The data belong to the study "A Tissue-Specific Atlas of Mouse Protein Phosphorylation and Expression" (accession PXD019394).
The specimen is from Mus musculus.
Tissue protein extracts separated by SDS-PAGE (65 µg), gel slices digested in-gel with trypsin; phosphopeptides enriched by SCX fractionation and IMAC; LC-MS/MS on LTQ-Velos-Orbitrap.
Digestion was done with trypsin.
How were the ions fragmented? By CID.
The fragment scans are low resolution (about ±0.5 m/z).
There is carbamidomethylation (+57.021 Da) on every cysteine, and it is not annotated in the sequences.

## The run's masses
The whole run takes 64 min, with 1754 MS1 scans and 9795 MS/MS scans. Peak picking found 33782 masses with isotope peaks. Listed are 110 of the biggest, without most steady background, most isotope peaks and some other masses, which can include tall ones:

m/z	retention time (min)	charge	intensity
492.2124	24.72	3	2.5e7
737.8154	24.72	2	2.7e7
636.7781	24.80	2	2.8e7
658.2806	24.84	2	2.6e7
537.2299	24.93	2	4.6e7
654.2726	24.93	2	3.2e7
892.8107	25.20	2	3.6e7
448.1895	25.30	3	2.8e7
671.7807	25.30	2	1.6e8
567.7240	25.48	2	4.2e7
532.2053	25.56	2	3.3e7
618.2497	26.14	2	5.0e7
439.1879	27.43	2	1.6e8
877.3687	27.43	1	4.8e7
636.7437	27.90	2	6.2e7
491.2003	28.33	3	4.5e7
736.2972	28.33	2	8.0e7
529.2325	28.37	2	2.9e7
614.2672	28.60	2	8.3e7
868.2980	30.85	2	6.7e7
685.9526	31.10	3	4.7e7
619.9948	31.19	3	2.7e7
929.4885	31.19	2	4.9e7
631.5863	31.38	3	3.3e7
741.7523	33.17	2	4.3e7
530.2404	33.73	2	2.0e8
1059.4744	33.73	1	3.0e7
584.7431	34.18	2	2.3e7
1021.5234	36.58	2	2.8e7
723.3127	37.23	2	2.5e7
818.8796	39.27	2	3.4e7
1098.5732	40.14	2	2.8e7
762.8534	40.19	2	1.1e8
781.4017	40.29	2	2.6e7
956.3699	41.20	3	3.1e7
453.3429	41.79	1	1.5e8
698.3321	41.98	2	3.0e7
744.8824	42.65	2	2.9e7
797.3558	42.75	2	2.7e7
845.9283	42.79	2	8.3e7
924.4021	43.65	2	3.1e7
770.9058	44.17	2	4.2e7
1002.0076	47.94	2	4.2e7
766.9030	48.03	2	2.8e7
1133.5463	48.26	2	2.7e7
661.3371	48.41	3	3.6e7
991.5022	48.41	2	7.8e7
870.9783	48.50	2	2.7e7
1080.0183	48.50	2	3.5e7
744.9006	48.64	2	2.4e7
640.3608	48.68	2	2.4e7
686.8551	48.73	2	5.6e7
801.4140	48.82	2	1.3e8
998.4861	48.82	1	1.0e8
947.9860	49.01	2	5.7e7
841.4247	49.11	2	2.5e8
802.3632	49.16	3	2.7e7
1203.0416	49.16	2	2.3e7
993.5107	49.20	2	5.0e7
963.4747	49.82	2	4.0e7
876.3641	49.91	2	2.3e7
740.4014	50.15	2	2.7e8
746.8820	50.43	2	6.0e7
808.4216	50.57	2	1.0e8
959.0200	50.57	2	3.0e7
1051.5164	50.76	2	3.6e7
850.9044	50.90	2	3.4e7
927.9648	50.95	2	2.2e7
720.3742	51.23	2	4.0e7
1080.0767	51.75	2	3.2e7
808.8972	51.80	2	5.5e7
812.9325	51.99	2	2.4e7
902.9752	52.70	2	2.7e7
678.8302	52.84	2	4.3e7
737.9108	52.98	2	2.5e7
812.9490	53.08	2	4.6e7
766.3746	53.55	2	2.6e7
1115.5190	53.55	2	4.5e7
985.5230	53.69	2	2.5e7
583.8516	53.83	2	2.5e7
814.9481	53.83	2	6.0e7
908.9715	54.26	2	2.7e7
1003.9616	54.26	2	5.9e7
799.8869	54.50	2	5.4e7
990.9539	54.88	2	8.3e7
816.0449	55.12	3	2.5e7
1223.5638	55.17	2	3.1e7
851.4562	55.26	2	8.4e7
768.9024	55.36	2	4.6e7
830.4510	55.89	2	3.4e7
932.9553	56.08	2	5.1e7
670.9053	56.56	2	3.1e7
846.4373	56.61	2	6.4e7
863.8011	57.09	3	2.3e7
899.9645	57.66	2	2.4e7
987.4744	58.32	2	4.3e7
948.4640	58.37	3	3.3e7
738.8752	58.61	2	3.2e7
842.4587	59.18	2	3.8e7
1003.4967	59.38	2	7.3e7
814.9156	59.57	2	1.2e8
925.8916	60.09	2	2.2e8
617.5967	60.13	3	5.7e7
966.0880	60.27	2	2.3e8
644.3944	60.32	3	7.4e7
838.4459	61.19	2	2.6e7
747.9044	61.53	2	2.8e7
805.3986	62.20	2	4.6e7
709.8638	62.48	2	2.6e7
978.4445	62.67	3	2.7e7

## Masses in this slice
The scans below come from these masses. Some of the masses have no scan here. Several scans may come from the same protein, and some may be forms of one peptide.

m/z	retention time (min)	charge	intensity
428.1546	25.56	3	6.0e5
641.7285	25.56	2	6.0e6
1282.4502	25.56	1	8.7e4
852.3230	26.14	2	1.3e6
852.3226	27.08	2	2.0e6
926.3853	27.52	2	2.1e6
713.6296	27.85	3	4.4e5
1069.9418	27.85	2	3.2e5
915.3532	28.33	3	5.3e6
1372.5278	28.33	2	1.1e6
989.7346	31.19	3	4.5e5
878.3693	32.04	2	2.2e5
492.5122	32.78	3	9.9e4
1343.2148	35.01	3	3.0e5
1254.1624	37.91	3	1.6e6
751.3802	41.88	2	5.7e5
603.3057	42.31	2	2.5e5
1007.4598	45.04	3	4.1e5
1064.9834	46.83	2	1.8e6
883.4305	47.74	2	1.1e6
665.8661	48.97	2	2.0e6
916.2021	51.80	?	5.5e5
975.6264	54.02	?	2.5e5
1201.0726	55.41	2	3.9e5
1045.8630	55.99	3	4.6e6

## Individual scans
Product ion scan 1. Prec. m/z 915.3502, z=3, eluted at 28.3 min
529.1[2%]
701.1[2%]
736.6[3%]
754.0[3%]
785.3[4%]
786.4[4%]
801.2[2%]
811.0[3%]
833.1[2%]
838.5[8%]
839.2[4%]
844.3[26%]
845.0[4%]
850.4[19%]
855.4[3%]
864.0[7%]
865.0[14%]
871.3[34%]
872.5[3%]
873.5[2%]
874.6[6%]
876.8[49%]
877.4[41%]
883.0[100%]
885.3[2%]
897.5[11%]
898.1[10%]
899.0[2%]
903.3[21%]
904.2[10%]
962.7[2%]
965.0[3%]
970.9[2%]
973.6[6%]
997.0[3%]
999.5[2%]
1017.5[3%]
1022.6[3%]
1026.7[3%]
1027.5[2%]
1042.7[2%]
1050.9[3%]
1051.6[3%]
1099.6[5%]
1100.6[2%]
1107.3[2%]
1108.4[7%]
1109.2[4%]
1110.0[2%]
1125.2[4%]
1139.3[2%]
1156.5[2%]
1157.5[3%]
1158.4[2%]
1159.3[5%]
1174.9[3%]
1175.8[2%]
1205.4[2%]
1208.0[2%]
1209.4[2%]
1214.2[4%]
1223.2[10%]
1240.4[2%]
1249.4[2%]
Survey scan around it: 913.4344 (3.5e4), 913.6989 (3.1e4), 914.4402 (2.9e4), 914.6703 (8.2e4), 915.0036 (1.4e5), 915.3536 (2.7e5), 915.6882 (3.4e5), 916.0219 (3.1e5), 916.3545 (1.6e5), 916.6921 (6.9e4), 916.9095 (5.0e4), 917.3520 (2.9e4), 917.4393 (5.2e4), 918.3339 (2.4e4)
Interpreted peaks:
- y4, 529.1
- b8, 903.3
- b9 +N, 1017.5
- b15++, 850.4
- b18++ +KSE, 1022.6
- b20++ +GD, 1108.4
- b22++ +TQ, 1223.2
- b23+++ +S(+79.97), 871.3
- b11-H2O, 1157.5
- b18-H3PO4++, 973.6
- parent-H3PO4+++, 883.0
- b8 13C, 904.2
Interpretation: ESDTKNEVNGTS(+79.97)EDIKSEGDTQS(+79.97)N
Match probability: 55%
Close rivals: ESDTKNEVNGTSEDIKS(+79.97)EGDTQS(+79.97)N (30%); ESDTKNEVNGT(+79.97)SEDIKSEGDTQS(+79.97)N (5%)

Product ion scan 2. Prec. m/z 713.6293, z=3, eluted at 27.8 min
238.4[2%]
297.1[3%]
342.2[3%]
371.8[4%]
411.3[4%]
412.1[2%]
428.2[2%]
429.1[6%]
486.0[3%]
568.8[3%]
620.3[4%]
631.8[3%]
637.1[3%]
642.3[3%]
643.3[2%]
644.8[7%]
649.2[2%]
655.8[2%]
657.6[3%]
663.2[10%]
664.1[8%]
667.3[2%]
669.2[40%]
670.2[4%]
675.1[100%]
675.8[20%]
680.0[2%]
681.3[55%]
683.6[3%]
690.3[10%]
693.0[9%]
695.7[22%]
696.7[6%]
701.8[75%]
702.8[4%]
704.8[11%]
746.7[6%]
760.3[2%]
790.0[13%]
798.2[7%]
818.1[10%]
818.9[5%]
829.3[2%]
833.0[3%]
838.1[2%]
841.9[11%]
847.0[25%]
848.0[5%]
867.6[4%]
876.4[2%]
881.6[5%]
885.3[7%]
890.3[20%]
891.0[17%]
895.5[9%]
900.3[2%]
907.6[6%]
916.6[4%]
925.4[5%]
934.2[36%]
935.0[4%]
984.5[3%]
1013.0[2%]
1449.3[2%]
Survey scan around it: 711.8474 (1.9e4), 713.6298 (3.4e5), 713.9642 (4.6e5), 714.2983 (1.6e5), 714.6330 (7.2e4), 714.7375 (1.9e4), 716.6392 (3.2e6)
Interpreted peaks:
- y7++, 371.8
- y10++ +NS(+79.97)L, 568.8
- y14++, 790.0
- y15++ +G, 818.1
- y16++ +G, 847.0
- y17++ +S, 890.3
- y18++ +S, 934.2
- y19++ +T, 984.5
- y20++ +G, 1013.0
- y20+++, 675.8
- y17-H3PO4++, 841.9
- b5-H2O, 342.2
- b6-H2O, 429.1
- b15-H2O++, 690.3
- parent-H3PO4+++, 681.3
Interpretation: GGGTSSGGSSS(+79.97)TNS(+79.97)LTGSRPPK
Match probability: 30%
Close rivals: GGGTSSGGSSST(+79.97)NS(+79.97)LTGSRPPK (10%); GGGTSSGGS(+79.97)SSTNS(+79.97)LTGSRPPK (10%); GGGTSSGGSS(+79.97)STNS(+79.97)LTGSRPPK (10%)

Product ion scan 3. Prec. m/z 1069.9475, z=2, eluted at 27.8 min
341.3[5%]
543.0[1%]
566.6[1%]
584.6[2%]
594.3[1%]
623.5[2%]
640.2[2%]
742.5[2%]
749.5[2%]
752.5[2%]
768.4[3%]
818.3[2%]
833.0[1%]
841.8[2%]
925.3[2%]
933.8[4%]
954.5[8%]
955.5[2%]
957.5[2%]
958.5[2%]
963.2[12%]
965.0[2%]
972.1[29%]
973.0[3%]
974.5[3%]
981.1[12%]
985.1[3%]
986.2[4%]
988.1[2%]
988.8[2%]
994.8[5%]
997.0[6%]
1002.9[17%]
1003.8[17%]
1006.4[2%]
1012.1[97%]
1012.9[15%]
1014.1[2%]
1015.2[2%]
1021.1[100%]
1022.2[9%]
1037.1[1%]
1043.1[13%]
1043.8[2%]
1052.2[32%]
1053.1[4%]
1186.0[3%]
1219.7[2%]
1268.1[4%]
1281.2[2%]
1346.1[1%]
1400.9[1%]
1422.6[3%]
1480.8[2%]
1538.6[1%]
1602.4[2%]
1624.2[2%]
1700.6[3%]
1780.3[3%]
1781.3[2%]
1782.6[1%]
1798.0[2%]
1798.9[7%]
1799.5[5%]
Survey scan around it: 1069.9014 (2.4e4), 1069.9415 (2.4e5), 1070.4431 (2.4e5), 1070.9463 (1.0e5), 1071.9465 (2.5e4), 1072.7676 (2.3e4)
Interpreted peaks:
- y3 +PPK, 341.3
- y5 +SR, 584.6
- y7 +TG, 742.5
- b19, 1798.9
- b21++ +PP, 997.0
- y6-H2O, 623.5
- y14-H3PO4, 1480.8
- b19-H3PO4, 1700.6
- b20-H3PO4, 1798.0
- b12 or y20-H2O++, 1003.8
- parent-H3PO4++, 1021.1
Interpretation: GGGTSSGGS(+79.97)SSTNS(+79.97)LTGSRPPK
Match probability: 10%
Close rivals: GGGTSSGGSS(+79.97)STNS(+79.97)LTGSRPPK (10%); GGGTSSGGSSST(+79.97)NS(+79.97)LTGSRPPK (5%); GGGTSSGGSSS(+79.97)TNS(+79.97)LTGSRPPK (5%)

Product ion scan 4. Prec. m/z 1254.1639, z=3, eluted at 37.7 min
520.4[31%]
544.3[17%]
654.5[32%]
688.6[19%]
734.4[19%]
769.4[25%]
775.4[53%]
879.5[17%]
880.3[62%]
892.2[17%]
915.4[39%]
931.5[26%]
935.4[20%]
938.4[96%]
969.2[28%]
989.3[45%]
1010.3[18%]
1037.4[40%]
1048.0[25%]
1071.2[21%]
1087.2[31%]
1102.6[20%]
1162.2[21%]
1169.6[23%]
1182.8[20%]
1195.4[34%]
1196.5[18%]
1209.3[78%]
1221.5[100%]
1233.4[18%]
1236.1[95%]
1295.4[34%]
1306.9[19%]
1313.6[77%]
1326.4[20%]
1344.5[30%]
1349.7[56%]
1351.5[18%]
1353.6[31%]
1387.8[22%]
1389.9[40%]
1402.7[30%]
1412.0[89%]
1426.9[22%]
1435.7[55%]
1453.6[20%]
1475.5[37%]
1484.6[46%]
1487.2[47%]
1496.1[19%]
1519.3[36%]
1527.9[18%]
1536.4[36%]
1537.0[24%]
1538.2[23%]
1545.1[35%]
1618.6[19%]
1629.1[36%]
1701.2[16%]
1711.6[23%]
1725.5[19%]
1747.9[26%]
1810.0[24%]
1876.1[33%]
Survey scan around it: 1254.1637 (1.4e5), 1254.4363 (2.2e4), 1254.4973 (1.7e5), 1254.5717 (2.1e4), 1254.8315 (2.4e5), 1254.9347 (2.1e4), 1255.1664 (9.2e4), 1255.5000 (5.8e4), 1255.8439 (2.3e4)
Interpreted peaks:
- y8, 775.4
- y9 +Y, 938.4
- y10 +V, 1037.4
- y12 +SA, 1195.4
- y21++, 1162.2
- y27++, 1545.1
- b6, 769.4
- b15++, 935.4
- b23++, 1412.0
- b27++, 1629.1
- y20-H2O++, 1102.6
- y27-H3PO4++, 1496.1
- b7-H2O, 880.3
- b22-H3PO4++, 1313.6
- b22-H2O++, 1353.6
- b24-H2O++, 1484.6
- b25++ or b26-H3PO4++, 1537.0
- parent-H3PO4+++, 1221.5
- y12 13C, 1196.5
Interpretation: EWKNNPES(+79.97)DEETNTDEET(+79.97)EQSAVYSPSANTAK
Match probability: 20%
Close rivals: EWKNNPES(+79.97)DEETNT(+79.97)DEETEQSAVYSPSANTAK (20%); EWKNNPES(+79.97)DEET(+79.97)NTDEETEQSAVYSPSANTAK (20%); EWKNNPES(+79.97)DEETNTDEETEQS(+79.97)AVYSPSANTAK (10%)

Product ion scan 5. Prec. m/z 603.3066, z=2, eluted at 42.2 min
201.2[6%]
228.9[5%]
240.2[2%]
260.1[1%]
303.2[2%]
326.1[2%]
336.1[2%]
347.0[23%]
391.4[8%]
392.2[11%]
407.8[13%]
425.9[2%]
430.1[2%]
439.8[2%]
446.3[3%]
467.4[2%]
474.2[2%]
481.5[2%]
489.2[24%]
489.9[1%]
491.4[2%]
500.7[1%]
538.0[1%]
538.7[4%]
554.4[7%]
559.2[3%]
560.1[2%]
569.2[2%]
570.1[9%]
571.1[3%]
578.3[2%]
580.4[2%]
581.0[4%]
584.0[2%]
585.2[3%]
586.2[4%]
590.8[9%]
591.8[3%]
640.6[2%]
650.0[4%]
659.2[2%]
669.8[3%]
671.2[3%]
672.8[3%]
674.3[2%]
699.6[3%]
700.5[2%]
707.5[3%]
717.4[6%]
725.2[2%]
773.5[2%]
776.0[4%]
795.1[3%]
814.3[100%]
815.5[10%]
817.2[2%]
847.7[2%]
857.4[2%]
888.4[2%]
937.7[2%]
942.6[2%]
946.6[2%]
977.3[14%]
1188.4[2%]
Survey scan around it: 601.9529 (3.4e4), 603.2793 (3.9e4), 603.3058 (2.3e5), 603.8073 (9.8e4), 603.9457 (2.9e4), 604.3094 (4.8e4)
Interpreted peaks:
- y7, 814.3
- y7++, 407.8
- y8 +Y, 977.3
- b3 +DLY, 392.2
- a2, 201.2
- b4 or y4, 489.2
- y7 13C, 815.5
Interpretation: DLYPEVNDIK
Match probability: 98%

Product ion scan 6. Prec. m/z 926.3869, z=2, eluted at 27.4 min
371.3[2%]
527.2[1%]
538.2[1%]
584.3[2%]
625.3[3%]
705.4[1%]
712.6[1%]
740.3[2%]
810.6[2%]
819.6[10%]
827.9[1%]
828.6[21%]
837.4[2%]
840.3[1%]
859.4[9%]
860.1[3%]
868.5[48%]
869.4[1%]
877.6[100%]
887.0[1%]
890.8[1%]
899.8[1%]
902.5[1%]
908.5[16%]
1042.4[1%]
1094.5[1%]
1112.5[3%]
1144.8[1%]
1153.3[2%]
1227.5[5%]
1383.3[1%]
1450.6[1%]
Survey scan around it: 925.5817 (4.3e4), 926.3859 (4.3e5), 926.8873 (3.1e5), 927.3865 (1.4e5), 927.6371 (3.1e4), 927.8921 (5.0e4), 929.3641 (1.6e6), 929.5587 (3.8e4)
Interpreted peaks:
- y3 +PVR, 371.3
- y5 +SS(+79.97), 625.3
- y6 +D, 740.3
- y7 +Q, 868.5
- b10, 1112.5
- b11 +D, 1227.5
- y5-H3PO4, 527.2
- b6-H3PO4, 584.3
- b10-H2O, 1094.5
- parent-H3PO4++, 877.6
Interpretation: SSARLS(+79.97)QSSQDSS(+79.97)PVR
Match probability: 60%
Close rivals: SS(+79.97)ARLSQSSQDSS(+79.97)PVR (15%); S(+79.97)SARLSQSSQDSS(+79.97)PVR (10%)

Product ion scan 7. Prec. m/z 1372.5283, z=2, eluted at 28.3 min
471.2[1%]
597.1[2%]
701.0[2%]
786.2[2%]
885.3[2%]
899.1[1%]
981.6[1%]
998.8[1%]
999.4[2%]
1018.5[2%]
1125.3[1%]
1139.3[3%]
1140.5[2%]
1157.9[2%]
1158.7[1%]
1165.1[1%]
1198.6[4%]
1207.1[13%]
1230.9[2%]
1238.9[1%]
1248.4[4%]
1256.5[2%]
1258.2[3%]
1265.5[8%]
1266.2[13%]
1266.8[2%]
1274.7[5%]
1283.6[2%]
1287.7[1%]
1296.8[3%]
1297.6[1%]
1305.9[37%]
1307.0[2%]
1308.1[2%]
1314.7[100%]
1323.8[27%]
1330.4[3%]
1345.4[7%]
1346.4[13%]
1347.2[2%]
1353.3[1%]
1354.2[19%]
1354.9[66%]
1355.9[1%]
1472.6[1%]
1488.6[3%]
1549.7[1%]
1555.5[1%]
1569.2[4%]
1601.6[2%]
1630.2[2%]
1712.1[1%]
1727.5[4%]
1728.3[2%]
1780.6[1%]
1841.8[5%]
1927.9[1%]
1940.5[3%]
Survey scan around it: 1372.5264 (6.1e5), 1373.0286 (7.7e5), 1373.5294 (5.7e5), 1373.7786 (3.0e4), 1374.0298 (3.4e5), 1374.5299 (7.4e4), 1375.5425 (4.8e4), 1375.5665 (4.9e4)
Interpreted peaks:
- y11, 1353.3
- y13 +SE, 1569.2
- y15 +GT, 1727.5
- y17 +VN, 1940.5
- y21++, 1207.1
- y8-H3PO4, 899.1
- y21-H3PO4++, 1157.9
- b8-H2O, 885.3
- b14-H2O, 1488.6
- b15-H2O, 1601.6
- parent-H3PO4++, 1323.8
- y15 13C, 1728.3
Interpretation: ESDTKNEVNGTSEDIKS(+79.97)EGDTQS(+79.97)N
Match probability: 50%
Close rivals: ESDTKNEVNGTSEDIKS(+79.97)EGDT(+79.97)QSN (20%); ESDTKNEVNGTSEDIKSEGDT(+79.97)QS(+79.97)N (10%)

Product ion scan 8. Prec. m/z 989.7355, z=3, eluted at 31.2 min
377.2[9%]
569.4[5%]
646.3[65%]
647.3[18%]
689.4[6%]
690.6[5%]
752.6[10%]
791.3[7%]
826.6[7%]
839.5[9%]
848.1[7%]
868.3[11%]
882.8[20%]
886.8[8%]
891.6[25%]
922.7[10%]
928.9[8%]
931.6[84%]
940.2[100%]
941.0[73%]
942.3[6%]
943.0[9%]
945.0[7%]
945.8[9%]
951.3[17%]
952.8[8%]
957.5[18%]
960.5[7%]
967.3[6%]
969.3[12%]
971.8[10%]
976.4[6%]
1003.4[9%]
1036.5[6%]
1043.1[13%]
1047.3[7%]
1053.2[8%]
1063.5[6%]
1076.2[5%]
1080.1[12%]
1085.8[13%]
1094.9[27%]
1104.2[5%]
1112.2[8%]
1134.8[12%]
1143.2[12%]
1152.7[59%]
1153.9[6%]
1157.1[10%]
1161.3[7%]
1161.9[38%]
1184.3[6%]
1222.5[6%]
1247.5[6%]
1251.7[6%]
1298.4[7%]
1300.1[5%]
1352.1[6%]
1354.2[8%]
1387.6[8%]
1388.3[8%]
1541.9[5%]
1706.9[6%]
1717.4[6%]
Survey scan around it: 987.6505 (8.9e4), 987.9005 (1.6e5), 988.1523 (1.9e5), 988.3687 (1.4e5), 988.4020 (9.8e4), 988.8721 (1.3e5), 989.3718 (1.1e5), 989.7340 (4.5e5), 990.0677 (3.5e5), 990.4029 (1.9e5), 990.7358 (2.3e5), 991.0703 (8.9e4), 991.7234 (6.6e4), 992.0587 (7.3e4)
Interpreted peaks:
- y3 +DSR, 377.2
- y6 +PTA, 646.3
- y14++, 752.6
- y21++, 1157.1
- b20++, 1112.2
- b21++ +V, 1161.9
- b18-H3PO4++, 969.3
- b21-H2O++, 1152.7
- b23-H2O++, 1251.7
- b26-H2O++, 1388.3
- parent-H3PO4+++, 957.5
- y6 13C, 647.3
Interpretation: DDS(+79.97)GAEDNVDTHQQQAENSTVPTADSR
Match probability: 85%

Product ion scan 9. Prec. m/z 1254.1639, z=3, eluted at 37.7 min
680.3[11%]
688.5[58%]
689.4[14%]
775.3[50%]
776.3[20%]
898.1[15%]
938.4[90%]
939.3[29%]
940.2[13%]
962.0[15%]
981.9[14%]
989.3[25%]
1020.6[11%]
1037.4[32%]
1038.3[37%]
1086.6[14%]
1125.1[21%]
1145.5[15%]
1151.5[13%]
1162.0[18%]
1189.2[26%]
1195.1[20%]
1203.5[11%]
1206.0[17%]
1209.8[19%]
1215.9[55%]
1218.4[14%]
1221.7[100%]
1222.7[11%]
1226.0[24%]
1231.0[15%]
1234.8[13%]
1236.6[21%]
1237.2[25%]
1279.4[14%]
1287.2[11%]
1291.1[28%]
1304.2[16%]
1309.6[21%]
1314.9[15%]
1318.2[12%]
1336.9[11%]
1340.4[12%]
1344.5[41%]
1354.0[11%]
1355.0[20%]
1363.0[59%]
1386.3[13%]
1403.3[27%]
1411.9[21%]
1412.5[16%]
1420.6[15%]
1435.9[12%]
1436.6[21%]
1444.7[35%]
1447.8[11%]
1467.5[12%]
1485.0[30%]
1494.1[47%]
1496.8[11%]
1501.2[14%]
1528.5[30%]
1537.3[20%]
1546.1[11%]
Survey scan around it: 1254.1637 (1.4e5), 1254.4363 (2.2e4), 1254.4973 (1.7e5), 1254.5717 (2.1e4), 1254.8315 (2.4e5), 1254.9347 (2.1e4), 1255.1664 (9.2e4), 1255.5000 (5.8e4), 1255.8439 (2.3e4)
Interpreted peaks:
- y7, 688.5
- y8 +S, 775.3
- y9 +Y, 938.4
- y10 +V, 1037.4
- y21++, 1162.0
- y23++ +EE, 1291.1
- y26++ +ES(+79.97)D, 1496.8
- b10, 1309.6
- b23++, 1411.9
- b25++ +YS, 1537.3
- b11-H3PO4, 1340.4
- b24-H3PO4++, 1444.7
- b23-H3PO4++ or b22++, 1363.0
- parent-H3PO4+++, 1221.7
- y7 13C, 689.4
- y8 13C, 776.3
- y9 13C, 939.3
Interpretation: EWKNNPES(+79.97)DEETNTDEETEQS(+79.97)AVYSPSANTAK
Match probability: 45%
Close rivals: EWKNNPES(+79.97)DEETNTDEET(+79.97)EQSAVYSPSANTAK (15%); EWKNNPES(+79.97)DEETNT(+79.97)DEETEQSAVYSPSANTAK (10%); EWKNNPES(+79.97)DEET(+79.97)NTDEETEQSAVYSPSANTAK (5%)

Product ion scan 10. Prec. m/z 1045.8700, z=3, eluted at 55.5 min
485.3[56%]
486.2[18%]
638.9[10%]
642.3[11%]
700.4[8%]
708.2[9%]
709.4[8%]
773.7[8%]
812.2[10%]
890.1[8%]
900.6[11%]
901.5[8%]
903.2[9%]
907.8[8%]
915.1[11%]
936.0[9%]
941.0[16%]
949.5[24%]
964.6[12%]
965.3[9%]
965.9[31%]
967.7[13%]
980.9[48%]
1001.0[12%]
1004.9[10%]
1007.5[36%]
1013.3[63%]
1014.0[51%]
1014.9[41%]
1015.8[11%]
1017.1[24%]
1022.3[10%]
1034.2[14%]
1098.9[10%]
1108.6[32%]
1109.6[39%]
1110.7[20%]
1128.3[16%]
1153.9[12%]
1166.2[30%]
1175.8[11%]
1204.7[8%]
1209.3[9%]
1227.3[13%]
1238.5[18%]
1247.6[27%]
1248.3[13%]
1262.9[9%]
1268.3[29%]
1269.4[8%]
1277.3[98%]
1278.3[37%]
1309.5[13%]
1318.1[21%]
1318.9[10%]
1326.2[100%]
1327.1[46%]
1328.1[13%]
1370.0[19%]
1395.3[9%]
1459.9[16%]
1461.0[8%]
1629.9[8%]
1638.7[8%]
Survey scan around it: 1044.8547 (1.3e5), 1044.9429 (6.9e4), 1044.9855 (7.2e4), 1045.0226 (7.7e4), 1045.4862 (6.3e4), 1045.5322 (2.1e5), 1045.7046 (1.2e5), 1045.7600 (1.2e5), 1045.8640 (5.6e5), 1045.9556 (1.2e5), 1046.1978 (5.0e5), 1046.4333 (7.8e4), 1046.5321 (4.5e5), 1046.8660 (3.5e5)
Interpreted peaks:
- y5, 485.3
- y12, 1108.6
- b11, 1277.3
- b17++, 949.5
- b18++ +E, 1014.0
- b23++, 1247.6
- y22-H2O++, 1098.9
- b6-H2O, 708.2
- b6-NH3, 709.4
- b8-NH3, 903.2
- b17-H3PO4++, 900.6
- b18-H2O++, 1004.9
- b23-H2O++, 1238.5
- b24-H3PO4++, 1227.3
- y5 13C, 486.2
- b11 13C, 1278.3
Interpretation: WQRPASPPPFLPAT(+79.97)AEAEPAEGLGVPGLAK at M+1
Match probability: 45%
Close rivals: WQRPAS(+79.97)PPPFLPATAEAEPAEGLGVPGLAK at M+1 (45%)

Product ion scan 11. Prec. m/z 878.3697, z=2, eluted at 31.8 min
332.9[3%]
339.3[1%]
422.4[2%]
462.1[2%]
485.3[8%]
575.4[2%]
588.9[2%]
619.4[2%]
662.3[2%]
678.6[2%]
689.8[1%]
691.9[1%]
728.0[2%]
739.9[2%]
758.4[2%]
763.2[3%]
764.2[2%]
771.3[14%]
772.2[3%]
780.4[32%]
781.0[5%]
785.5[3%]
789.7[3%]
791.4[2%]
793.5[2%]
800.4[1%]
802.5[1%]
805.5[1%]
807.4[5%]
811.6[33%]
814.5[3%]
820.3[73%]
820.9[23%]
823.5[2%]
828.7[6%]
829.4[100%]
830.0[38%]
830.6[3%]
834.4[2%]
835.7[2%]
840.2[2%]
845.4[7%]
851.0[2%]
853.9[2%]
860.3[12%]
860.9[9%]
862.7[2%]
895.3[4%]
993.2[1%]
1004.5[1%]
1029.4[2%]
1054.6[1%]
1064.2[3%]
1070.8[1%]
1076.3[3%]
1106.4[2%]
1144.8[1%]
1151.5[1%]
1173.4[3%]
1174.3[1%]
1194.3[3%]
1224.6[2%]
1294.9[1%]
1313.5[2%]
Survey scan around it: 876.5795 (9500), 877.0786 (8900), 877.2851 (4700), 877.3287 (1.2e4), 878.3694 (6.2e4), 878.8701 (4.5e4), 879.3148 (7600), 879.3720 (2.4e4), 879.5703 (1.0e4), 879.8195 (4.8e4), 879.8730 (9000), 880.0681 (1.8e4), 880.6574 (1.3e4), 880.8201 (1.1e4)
Interpreted peaks:
- y3 +GTR, 332.9
- y5 +LE, 575.4
- y6 +S, 662.3
- y7 +T, 763.2
- y11, 1173.4
- y8-NH3, 845.4
- y13-H3PO4, 1313.5
- b5-H3PO4, 485.3
- b9-H3PO4, 895.3
- b10-H2O, 1076.3
- parent-H3PO4++, 829.4
- y7 13C, 764.2
- y11 13C, 1174.3
Interpretation: SRTAS(+79.97)GS(+79.97)SVTSLEGTR
Match probability: 30%
Close rivals: SRTAS(+79.97)GSS(+79.97)VTSLEGTR (25%); S(+79.97)RTASGSS(+79.97)VTSLEGTR (15%); S(+79.97)RTASGS(+79.97)SVTSLEGTR (10%)

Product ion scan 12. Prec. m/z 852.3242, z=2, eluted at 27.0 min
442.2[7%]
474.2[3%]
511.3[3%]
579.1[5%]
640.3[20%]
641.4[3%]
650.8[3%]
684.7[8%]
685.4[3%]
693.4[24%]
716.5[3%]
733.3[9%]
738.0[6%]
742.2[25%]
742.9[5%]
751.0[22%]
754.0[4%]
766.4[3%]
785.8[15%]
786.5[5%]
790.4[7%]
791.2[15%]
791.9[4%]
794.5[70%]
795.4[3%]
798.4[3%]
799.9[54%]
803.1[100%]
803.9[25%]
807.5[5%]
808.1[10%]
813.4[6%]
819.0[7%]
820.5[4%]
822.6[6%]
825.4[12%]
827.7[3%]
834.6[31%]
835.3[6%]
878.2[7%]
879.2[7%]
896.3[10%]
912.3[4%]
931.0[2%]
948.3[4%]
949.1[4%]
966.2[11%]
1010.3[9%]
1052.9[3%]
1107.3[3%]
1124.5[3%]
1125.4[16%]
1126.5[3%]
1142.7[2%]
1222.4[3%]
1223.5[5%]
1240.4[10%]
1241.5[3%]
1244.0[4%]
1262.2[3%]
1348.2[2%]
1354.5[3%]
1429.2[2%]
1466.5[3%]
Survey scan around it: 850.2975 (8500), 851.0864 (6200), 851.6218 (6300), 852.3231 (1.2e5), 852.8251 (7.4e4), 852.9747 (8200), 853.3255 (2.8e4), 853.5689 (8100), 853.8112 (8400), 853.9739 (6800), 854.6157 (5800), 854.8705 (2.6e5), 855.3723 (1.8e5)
Interpreted peaks:
- y5, 579.1
- y7 +ND, 808.1
- y9 +SA, 966.2
- b4, 442.2
- b7 +S(+79.97)ES, 825.4
- b8 +A, 896.3
- b9 +N, 1010.3
- b10 +D, 1125.4
- b11 +D, 1240.4
- b12 +N, 1354.5
- b13++ +E, 742.2
- b14++ +D, 799.9
- y7-NH3, 791.2
- y9-H2O, 948.3
- b5-H3PO4, 511.3
- b6-H3PO4, 640.3
- b8-H3PO4, 798.4
- b9-H3PO4, 912.3
- b10-H2O, 1107.3
- b11-H2O, 1222.4
- b11-NH3, 1223.5
- b13-NH3, 1466.5
- b13-H3PO4++, 693.4
- b13-H2O++, 733.3
- b14-H3PO4++, 751.0
- parent-H3PO4++, 803.1
- b6-H3PO4 13C, 641.4
- b10 13C, 1126.5
- b11 13C, 1241.5
Interpretation: TRLAS(+79.97)ESANDDNEDS
Match probability: 90%
Close rivals: T(+79.97)RLASESANDDNEDS (5%)

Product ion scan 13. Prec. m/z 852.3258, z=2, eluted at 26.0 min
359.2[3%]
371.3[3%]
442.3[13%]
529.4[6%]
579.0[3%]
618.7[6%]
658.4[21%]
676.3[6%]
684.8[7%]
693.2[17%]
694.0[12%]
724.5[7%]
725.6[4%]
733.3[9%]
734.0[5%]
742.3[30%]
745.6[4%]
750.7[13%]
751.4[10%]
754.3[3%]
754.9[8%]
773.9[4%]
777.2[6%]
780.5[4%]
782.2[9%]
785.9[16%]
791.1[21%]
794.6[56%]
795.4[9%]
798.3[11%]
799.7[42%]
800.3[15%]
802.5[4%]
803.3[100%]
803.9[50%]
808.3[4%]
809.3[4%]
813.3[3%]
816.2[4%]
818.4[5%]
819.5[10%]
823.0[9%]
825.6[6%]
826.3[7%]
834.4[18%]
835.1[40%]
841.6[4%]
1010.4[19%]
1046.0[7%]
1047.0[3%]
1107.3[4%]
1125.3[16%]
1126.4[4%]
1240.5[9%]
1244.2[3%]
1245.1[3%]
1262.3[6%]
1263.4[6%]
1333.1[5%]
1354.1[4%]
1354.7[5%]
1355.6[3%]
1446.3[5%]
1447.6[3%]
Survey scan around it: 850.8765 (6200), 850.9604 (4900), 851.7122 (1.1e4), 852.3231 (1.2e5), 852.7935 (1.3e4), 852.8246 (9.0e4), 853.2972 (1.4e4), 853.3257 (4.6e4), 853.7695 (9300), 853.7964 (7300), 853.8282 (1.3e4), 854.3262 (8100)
The same precursor as scan 12. A modification may sit on another residue here, which would move the fragments between the two sites. Recurring here: that scan's b4, b9, b10, b11, b12, b13++, b14++ and y5.
Interpreted peaks:
- y5, 579.0
- y11, 1262.3
- b3 +TRL, 371.3
- b4 +A, 442.3
- b5 +S, 529.4
- b6 +E, 658.4
- b9 +S(+79.97)AN, 1010.4
- b10 +D, 1125.3
- b11 +D, 1240.5
- b12 +N, 1354.7
- b13++ +E, 742.3
- b14++ +D, 799.7
- y6-H2O, 676.3
- b8-H3PO4, 798.3
- b13-H3PO4++, 693.2
- b14-H3PO4++, 750.7
- parent-H3PO4++, 803.3
- b10 13C, 1126.4
- b12 13C, 1355.6
Interpretation: TRLASES(+79.97)ANDDNEDS
Match probability: 98%

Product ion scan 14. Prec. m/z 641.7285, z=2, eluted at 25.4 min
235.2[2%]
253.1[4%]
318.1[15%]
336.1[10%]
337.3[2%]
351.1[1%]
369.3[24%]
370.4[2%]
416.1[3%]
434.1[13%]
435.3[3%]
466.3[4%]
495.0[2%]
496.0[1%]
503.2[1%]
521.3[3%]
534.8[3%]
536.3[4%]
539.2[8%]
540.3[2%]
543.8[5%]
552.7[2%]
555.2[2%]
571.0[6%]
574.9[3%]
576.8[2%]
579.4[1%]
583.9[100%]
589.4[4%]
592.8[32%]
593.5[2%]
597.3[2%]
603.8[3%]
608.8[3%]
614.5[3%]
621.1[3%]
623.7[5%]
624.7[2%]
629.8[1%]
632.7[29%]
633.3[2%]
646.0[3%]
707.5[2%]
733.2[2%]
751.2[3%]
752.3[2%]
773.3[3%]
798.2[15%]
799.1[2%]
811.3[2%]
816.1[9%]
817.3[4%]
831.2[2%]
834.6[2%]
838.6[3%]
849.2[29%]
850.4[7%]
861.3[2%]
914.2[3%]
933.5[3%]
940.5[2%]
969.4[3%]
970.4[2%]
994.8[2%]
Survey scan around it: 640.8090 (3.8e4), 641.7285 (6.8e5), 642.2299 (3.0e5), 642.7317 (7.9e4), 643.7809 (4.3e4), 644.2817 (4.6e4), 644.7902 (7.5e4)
Interpreted peaks:
- y3 +PPR, 369.3
- y4 +S(+79.97), 536.3
- y7 +PDT, 849.2
- b2 +HD, 253.1
- b3 +T(+79.97), 434.1
- b7, 914.2
- y5-H3PO4, 539.2
- b3-H3PO4, 336.1
- b3-H2O, 416.1
- parent-H3PO4++, 592.8
- parent-H2O++, 632.7
- y3 13C, 370.4
- y5-H3PO4 13C, 540.3
- y7 13C, 850.4
Interpretation: HDT(+79.97)PDTS(+79.97)PPR
Match probability: 98%

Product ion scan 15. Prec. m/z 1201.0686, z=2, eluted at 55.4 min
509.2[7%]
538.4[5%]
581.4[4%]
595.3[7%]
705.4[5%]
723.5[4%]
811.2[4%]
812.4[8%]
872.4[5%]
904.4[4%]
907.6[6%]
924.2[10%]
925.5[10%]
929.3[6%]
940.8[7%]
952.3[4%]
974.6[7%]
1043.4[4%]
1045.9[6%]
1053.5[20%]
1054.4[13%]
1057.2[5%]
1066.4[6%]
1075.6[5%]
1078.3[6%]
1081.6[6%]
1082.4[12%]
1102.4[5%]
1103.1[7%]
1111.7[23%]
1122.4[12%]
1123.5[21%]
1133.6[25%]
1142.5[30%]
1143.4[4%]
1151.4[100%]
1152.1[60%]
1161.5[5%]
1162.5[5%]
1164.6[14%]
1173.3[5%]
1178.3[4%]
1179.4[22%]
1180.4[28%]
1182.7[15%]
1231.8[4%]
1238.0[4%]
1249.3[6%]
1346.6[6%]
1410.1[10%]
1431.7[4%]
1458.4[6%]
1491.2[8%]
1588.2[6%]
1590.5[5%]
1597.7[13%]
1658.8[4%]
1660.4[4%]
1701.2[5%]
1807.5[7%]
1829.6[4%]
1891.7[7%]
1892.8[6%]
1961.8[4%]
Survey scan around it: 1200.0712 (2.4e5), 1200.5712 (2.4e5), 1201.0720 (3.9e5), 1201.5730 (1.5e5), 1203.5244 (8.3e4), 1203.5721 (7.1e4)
Interpreted peaks:
- y5, 509.2
- y7 +PV, 705.4
- y8 +S(+79.97), 872.4
- y10 +PI, 1082.4
- y11 +P, 1179.4
- y12 +S(+79.97), 1346.6
- b7, 812.4
- b8 +L, 925.5
- b16, 1891.7
- y11-H2O, 1161.5
- y11-NH3, 1162.5
- y13-NH3, 1458.4
- b6-H2O, 723.5
- b10-H3PO4, 1123.5
- b14-H3PO4, 1597.7
- b17-NH3, 1961.8
- parent-H3PO4++, 1151.4
- b16 13C, 1892.8
Interpretation: THLLQ(+0.98)FALES(+79.97)PPIS(+79.97)PVSSTSK at M+1
Match probability: 85%

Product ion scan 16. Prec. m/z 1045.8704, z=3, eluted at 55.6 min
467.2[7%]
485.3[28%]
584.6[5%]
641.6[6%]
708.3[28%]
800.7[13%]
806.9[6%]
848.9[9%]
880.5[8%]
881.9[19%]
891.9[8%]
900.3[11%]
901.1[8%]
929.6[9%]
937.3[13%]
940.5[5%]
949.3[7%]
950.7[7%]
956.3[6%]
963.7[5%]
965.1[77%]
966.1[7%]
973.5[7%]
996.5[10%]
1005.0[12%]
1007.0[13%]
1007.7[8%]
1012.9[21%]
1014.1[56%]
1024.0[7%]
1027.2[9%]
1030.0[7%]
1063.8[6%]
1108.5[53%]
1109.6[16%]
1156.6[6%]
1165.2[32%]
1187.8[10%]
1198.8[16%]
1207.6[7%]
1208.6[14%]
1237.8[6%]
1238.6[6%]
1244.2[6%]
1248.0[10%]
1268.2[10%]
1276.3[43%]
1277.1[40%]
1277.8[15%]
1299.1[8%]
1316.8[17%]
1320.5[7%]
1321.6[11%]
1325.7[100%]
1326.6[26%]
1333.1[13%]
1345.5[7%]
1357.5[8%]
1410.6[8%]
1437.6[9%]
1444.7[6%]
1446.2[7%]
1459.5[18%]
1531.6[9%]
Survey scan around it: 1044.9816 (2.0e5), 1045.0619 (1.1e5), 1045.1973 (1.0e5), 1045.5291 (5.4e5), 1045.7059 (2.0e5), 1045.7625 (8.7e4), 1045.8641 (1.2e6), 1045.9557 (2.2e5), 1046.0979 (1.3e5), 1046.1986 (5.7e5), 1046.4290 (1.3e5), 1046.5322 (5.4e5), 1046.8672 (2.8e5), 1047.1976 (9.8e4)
Interpreted peaks:
- y5, 485.3
- y6 +V, 584.6
- y7 +G, 641.6
- y13, 1237.8
- y15 +EA, 1437.6
- y19++, 929.6
- y27++, 1333.1
- b17++, 949.3
- b18++ +E, 1014.1
- b23++, 1248.0
- b24++ +G, 1276.3
- b25++ +V, 1325.7
- b28++ +PGL, 1459.5
- y5-H2O, 467.2
- y19-H3PO4++, 880.5
- y20-H3PO4++, 937.3
- b6-H2O, 708.3
- b15-H3PO4++, 800.7
- b17-H3PO4++, 900.3
- b18-H3PO4++, 965.1
- b18-H2O++, 1005.0
- b23-H3PO4++, 1198.8
- b23-H2O++, 1238.6
- b25-H3PO4++, 1277.1
- b25-H2O++, 1316.8
- y12 or y22++, 1108.5
- b28-H3PO4++ or y28++, 1410.6
- parent-H3PO4+++, 1012.9
Interpretation: WQRPASPPPFLPAT(+79.97)AEAEPAEGLGVPGLAK at M+1
Match probability: 65%
Close rivals: WQRPAS(+79.97)PPPFLPATAEAEPAEGLGVPGLAK at M+1 (35%)

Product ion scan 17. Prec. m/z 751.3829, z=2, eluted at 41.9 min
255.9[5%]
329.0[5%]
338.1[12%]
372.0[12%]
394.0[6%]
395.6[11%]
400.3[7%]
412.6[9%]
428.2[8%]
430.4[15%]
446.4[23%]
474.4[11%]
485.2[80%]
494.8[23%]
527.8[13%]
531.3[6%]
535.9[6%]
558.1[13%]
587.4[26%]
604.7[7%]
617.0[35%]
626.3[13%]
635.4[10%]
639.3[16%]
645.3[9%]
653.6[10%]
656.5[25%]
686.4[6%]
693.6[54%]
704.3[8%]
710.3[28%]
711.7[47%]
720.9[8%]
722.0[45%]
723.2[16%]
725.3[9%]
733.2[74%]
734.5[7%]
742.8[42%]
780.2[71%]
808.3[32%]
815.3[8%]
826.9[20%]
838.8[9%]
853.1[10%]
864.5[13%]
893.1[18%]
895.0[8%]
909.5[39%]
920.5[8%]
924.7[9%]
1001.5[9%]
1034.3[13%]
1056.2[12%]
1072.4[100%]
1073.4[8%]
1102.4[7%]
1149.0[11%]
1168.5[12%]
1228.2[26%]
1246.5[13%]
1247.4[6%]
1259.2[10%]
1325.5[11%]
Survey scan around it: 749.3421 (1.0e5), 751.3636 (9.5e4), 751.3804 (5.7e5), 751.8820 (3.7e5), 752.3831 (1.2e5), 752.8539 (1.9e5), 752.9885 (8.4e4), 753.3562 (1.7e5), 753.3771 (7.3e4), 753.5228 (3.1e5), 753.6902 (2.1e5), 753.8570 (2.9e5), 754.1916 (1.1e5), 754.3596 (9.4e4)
Interpreted peaks:
- y3 +ESH, 372.0
- y4 +I, 485.2
- y7 +PVV, 780.2
- y8 +E, 909.5
- y9 +Y, 1072.4
- y11 +GV, 1228.2
- b7, 722.0
- b3-H2O, 255.9
- b7-H2O, 704.3
- a11, 1102.4
- y9 13C, 1073.4
Interpretation: VSSGVYEPVVIESH
Match probability: 99%

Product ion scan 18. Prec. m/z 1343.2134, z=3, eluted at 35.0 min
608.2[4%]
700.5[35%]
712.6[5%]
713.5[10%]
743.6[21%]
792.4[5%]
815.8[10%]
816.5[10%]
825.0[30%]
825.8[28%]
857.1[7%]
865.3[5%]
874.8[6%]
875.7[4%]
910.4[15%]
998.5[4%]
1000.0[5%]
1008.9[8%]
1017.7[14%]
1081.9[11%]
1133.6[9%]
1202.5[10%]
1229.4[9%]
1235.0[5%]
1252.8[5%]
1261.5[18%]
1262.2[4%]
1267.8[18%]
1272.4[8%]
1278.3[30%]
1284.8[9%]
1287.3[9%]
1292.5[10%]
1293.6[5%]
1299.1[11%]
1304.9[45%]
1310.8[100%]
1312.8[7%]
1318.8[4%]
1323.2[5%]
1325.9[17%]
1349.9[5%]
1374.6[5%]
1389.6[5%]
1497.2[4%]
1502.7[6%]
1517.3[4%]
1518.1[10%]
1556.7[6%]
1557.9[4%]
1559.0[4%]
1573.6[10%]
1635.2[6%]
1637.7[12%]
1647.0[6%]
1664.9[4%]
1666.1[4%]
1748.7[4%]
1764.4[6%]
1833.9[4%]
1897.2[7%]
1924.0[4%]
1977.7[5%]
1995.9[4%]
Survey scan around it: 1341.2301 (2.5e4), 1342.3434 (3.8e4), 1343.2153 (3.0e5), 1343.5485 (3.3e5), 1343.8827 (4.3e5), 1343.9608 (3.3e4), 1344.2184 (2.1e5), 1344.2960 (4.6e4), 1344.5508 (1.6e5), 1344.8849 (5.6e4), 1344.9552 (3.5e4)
Interpreted peaks:
- y15++, 743.6
- y16++ +Y, 825.0
- y20++, 1017.7
- y21++ +E, 1081.9
- y28++, 1517.3
- y24-H2O++, 1252.8
- b16-NH3, 1977.7
- y18++ or y9-H2O, 910.4
- y24++ or y34-H2O+++, 1261.5
- y30-NH3++ or y30-H2O++, 1637.7
- parent-H3PO4+++, 1310.8
Interpretation: NNPES(+79.97)DEET(+79.97)NTDEETEQSAVYSPSANTAKQPTNAAK
Match probability: 35%
Close rivals: NNPES(+79.97)DEETNT(+79.97)DEETEQSAVYSPSANTAKQPTNAAK (30%); NNPESDEET(+79.97)NT(+79.97)DEETEQSAVYSPSANTAKQPTNAAK (5%); NNPES(+79.97)DEETNTDEET(+79.97)EQSAVYSPSANTAKQPTNAAK (5%)

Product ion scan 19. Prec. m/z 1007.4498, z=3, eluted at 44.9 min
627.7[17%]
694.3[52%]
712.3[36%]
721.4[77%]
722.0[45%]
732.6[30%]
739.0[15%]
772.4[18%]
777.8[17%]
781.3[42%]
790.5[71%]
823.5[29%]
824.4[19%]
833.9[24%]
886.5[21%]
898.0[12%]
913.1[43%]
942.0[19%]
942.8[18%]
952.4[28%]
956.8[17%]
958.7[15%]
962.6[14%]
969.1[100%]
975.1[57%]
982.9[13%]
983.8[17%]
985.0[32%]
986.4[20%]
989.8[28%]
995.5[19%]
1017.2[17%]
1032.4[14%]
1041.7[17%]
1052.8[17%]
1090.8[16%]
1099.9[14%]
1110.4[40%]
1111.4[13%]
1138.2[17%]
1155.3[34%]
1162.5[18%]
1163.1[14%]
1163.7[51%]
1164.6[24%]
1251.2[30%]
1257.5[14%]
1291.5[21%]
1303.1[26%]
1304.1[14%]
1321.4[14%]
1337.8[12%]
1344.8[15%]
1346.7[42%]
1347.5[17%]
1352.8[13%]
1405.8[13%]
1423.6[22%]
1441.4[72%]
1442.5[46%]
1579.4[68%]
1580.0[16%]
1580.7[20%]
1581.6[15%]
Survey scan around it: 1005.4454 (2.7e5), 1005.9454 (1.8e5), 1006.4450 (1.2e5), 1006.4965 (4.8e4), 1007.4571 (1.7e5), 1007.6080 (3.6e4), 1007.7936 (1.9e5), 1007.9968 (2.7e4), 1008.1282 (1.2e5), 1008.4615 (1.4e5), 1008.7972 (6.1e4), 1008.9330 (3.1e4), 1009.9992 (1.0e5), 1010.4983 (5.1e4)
Interpreted peaks:
- y6, 694.3
- y7 +E, 823.5
- y8 +E, 952.4
- y10 +GT, 1110.4
- y11 +F, 1257.5
- y12 +S, 1344.8
- y13 +P, 1441.4
- y13++, 721.4
- y14++ +L, 777.8
- y16++ +RN, 913.1
- y17++ +V, 962.6
- y20++ +SS(+79.97)P, 1138.2
- y23++ +SQD, 1303.1
- y24++ +S, 1346.7
- b14++, 790.5
- b20++, 1099.9
- b26++, 1423.6
- b12-H3PO4++, 627.7
- b14-H2O++, 781.3
- b22-H3PO4++ or b21++, 1163.7
- parent-H3PO4+++, 975.1
- y7 13C, 824.4
- y10 13C, 1111.4
- y13 13C, 1442.5
Interpretation: LSQSSQDSS(+79.97)PVRNLPSFGTEEPAYSTR
Match probability: 80%

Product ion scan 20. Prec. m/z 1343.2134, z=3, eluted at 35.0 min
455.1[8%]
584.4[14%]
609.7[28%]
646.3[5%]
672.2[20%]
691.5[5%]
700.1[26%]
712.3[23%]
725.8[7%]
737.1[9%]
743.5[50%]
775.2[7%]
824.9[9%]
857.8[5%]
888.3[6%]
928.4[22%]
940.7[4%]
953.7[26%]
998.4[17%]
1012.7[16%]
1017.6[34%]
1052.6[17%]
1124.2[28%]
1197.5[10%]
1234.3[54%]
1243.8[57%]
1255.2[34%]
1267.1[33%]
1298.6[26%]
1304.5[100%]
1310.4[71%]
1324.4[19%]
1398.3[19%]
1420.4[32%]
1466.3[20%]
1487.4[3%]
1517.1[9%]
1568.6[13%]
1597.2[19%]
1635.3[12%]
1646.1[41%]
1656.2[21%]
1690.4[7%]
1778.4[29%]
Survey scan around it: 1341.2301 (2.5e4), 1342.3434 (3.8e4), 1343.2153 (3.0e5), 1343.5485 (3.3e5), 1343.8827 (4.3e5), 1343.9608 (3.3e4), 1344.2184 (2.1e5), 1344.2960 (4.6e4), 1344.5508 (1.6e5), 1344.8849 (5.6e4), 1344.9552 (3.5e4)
Interpreted peaks:
- y9, 928.4
- y14++, 700.1
- y15++ +S, 743.5
- y16++ +Y, 824.9
- y19++ +SAV, 953.7
- y20++ +Q, 1017.6
- y28++, 1517.1
- y30++ +EE, 1646.1
- b4, 455.1
- b6 +S(+79.97)D, 737.1
- b13, 1635.3
- y6-NH3, 584.4
- y7-NH3, 712.3
- y30-H3PO4++, 1597.2
- y32-H2O++, 1778.4
- b9-H3PO4, 998.4
- y23++ or y12-NH3, 1197.5
Interpretation: NNPES(+79.97)DEETNT(+79.97)DEETEQSAVYSPSANTAKQPTNAAK
Match probability: 35%
Close rivals: NNPES(+79.97)DEETNTDEET(+79.97)EQSAVYSPSANTAKQPTNAAK (20%); NNPES(+79.97)DEET(+79.97)NTDEETEQSAVYSPSANTAKQPTNAAK (15%); NNPES(+79.97)DEETNTDEETEQS(+79.97)AVYSPSANTAKQPTNAAK (5%)

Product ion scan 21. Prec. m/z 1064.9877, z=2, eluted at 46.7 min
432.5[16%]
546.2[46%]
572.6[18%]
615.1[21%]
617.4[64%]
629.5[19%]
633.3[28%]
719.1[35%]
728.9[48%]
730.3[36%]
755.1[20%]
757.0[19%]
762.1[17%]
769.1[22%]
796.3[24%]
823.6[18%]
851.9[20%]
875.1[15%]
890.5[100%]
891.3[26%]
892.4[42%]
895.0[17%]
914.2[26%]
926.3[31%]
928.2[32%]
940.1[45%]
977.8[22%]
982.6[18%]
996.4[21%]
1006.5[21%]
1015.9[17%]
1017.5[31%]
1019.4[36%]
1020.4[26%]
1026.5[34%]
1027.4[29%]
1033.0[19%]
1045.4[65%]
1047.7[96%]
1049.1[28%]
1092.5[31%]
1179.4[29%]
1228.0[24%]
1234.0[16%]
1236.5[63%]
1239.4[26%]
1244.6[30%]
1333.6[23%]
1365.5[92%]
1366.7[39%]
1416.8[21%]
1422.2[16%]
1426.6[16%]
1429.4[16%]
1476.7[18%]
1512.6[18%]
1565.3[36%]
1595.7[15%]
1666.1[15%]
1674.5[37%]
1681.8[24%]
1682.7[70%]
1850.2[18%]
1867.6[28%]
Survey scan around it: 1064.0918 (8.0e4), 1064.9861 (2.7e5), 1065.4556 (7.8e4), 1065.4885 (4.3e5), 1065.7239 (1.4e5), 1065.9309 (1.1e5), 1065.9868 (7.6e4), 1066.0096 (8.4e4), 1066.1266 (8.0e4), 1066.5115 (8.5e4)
Interpreted peaks:
- y5, 546.2
- y6 +A, 617.4
- y7 +L, 730.3
- y8 +C, 890.5
- y9 +E, 1019.4
- y10 +C, 1179.4
- y11 +G, 1236.5
- y12 +E, 1365.5
- y14 +TE, 1595.7
- y15 +S, 1682.7
- b11, 1239.4
- b13 +CL, 1512.6
- b17, 1867.6
- y18-H2O++, 982.6
- y8 13C, 891.3
- y9 13C, 1020.4
- y12 13C, 1366.7
Interpretation: FLSVSTEEGCECLANGISR
Match probability: 99%

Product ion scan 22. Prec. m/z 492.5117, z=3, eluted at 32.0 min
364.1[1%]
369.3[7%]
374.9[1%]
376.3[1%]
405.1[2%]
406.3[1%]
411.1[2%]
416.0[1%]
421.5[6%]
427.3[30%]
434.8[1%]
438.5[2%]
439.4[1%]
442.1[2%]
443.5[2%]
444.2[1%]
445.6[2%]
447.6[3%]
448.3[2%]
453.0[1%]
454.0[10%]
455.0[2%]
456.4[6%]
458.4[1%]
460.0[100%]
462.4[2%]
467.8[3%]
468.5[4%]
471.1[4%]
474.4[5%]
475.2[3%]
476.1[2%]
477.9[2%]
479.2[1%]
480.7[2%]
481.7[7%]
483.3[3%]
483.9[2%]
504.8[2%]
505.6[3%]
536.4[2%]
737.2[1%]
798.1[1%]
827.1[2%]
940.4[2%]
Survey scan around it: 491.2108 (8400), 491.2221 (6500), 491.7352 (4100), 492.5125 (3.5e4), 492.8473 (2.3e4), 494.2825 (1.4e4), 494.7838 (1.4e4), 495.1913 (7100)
Interpreted peaks:
- y3 +PPR, 369.3
- parent-H3PO4+++, 460.0
Interpretation: YEHDS(+79.97)DLS(+79.97)PPR
Match probability: 30%
Close rivals: Y(+79.97)EHDSDLS(+79.97)PPR (10%)

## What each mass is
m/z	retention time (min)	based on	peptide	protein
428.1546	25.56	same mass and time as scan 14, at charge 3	HDT(+79.97)PDTS(+79.97)PPR	Bud13
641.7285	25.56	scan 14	HDT(+79.97)PDTS(+79.97)PPR	Bud13
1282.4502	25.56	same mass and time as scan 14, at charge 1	HDT(+79.97)PDTS(+79.97)PPR	Bud13
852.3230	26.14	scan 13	TRLASES(+79.97)ANDDNEDS	Hdgfl2
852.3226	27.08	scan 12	TRLAS(+79.97)ESANDDNEDS (site uncertain)	Hdgfl2
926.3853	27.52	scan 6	SSARLS(+79.97)QSSQDSS(+79.97)PVR (site uncertain)	Kat7
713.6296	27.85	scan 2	GGGTSSGGSSS(+79.97)TNS(+79.97)LTGSRPPK (only a guess)	Eeig1, if the peptide is right
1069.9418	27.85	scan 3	GGGTSSGGS(+79.97)SSTNS(+79.97)LTGSRPPK (only a guess)	Eeig1, if the peptide is right
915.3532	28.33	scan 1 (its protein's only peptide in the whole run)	ESDTKNEVNGTS(+79.97)EDIKSEGDTQS(+79.97)N (site uncertain)	Luc7l3 (rests on one peptide)
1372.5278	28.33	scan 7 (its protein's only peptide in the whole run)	ESDTKNEVNGTSEDIKS(+79.97)EGDTQS(+79.97)N (uncertain)	Luc7l3, if the peptide is right (rests on one peptide)
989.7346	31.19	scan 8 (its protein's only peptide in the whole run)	DDS(+79.97)GAEDNVDTHQQQAENSTVPTADSR	Rspry1 (rests on one peptide)
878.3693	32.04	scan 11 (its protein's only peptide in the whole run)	SRTAS(+79.97)GS(+79.97)SVTSLEGTR (only a guess)	Ndrg1, if the peptide is right (rests on one peptide)
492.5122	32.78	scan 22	YEHDS(+79.97)DLS(+79.97)PPR (only a guess)	Bud13, if the peptide is right
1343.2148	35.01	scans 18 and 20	NNPES(+79.97)DEET(+79.97)NTDEETEQSAVYSPSANTAKQPTNAAK (only a guess)	Stk33, if the peptide is right
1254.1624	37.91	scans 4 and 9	EWKNNPES(+79.97)DEETNTDEETEQS(+79.97)AVYSPSANTAK (only a guess)	Stk33, if the peptide is right
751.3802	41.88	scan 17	VSSGVYEPVVIESH	Eeig1
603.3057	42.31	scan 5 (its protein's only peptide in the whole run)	DLYPEVNDIK	Catsperb (rests on one peptide)
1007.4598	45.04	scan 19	LSQSSQDSS(+79.97)PVRNLPSFGTEEPAYSTR (uncertain)	Kat7, if the peptide is right
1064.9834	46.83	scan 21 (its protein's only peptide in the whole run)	FLSVSTEEGCECLANGISR	Dop1a (rests on one peptide)
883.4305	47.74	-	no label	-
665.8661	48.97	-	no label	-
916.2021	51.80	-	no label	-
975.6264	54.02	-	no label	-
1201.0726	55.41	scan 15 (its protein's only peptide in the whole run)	THLLQ(+0.98)FALES(+79.97)PPIS(+79.97)PVSSTSK at M+1	Rad18 (rests on one peptide)
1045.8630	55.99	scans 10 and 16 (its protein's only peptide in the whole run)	WQRPASPPPFLPAT(+79.97)AEAEPAEGLGVPGLAK at M+1 (site uncertain)	Tprn (rests on one peptide)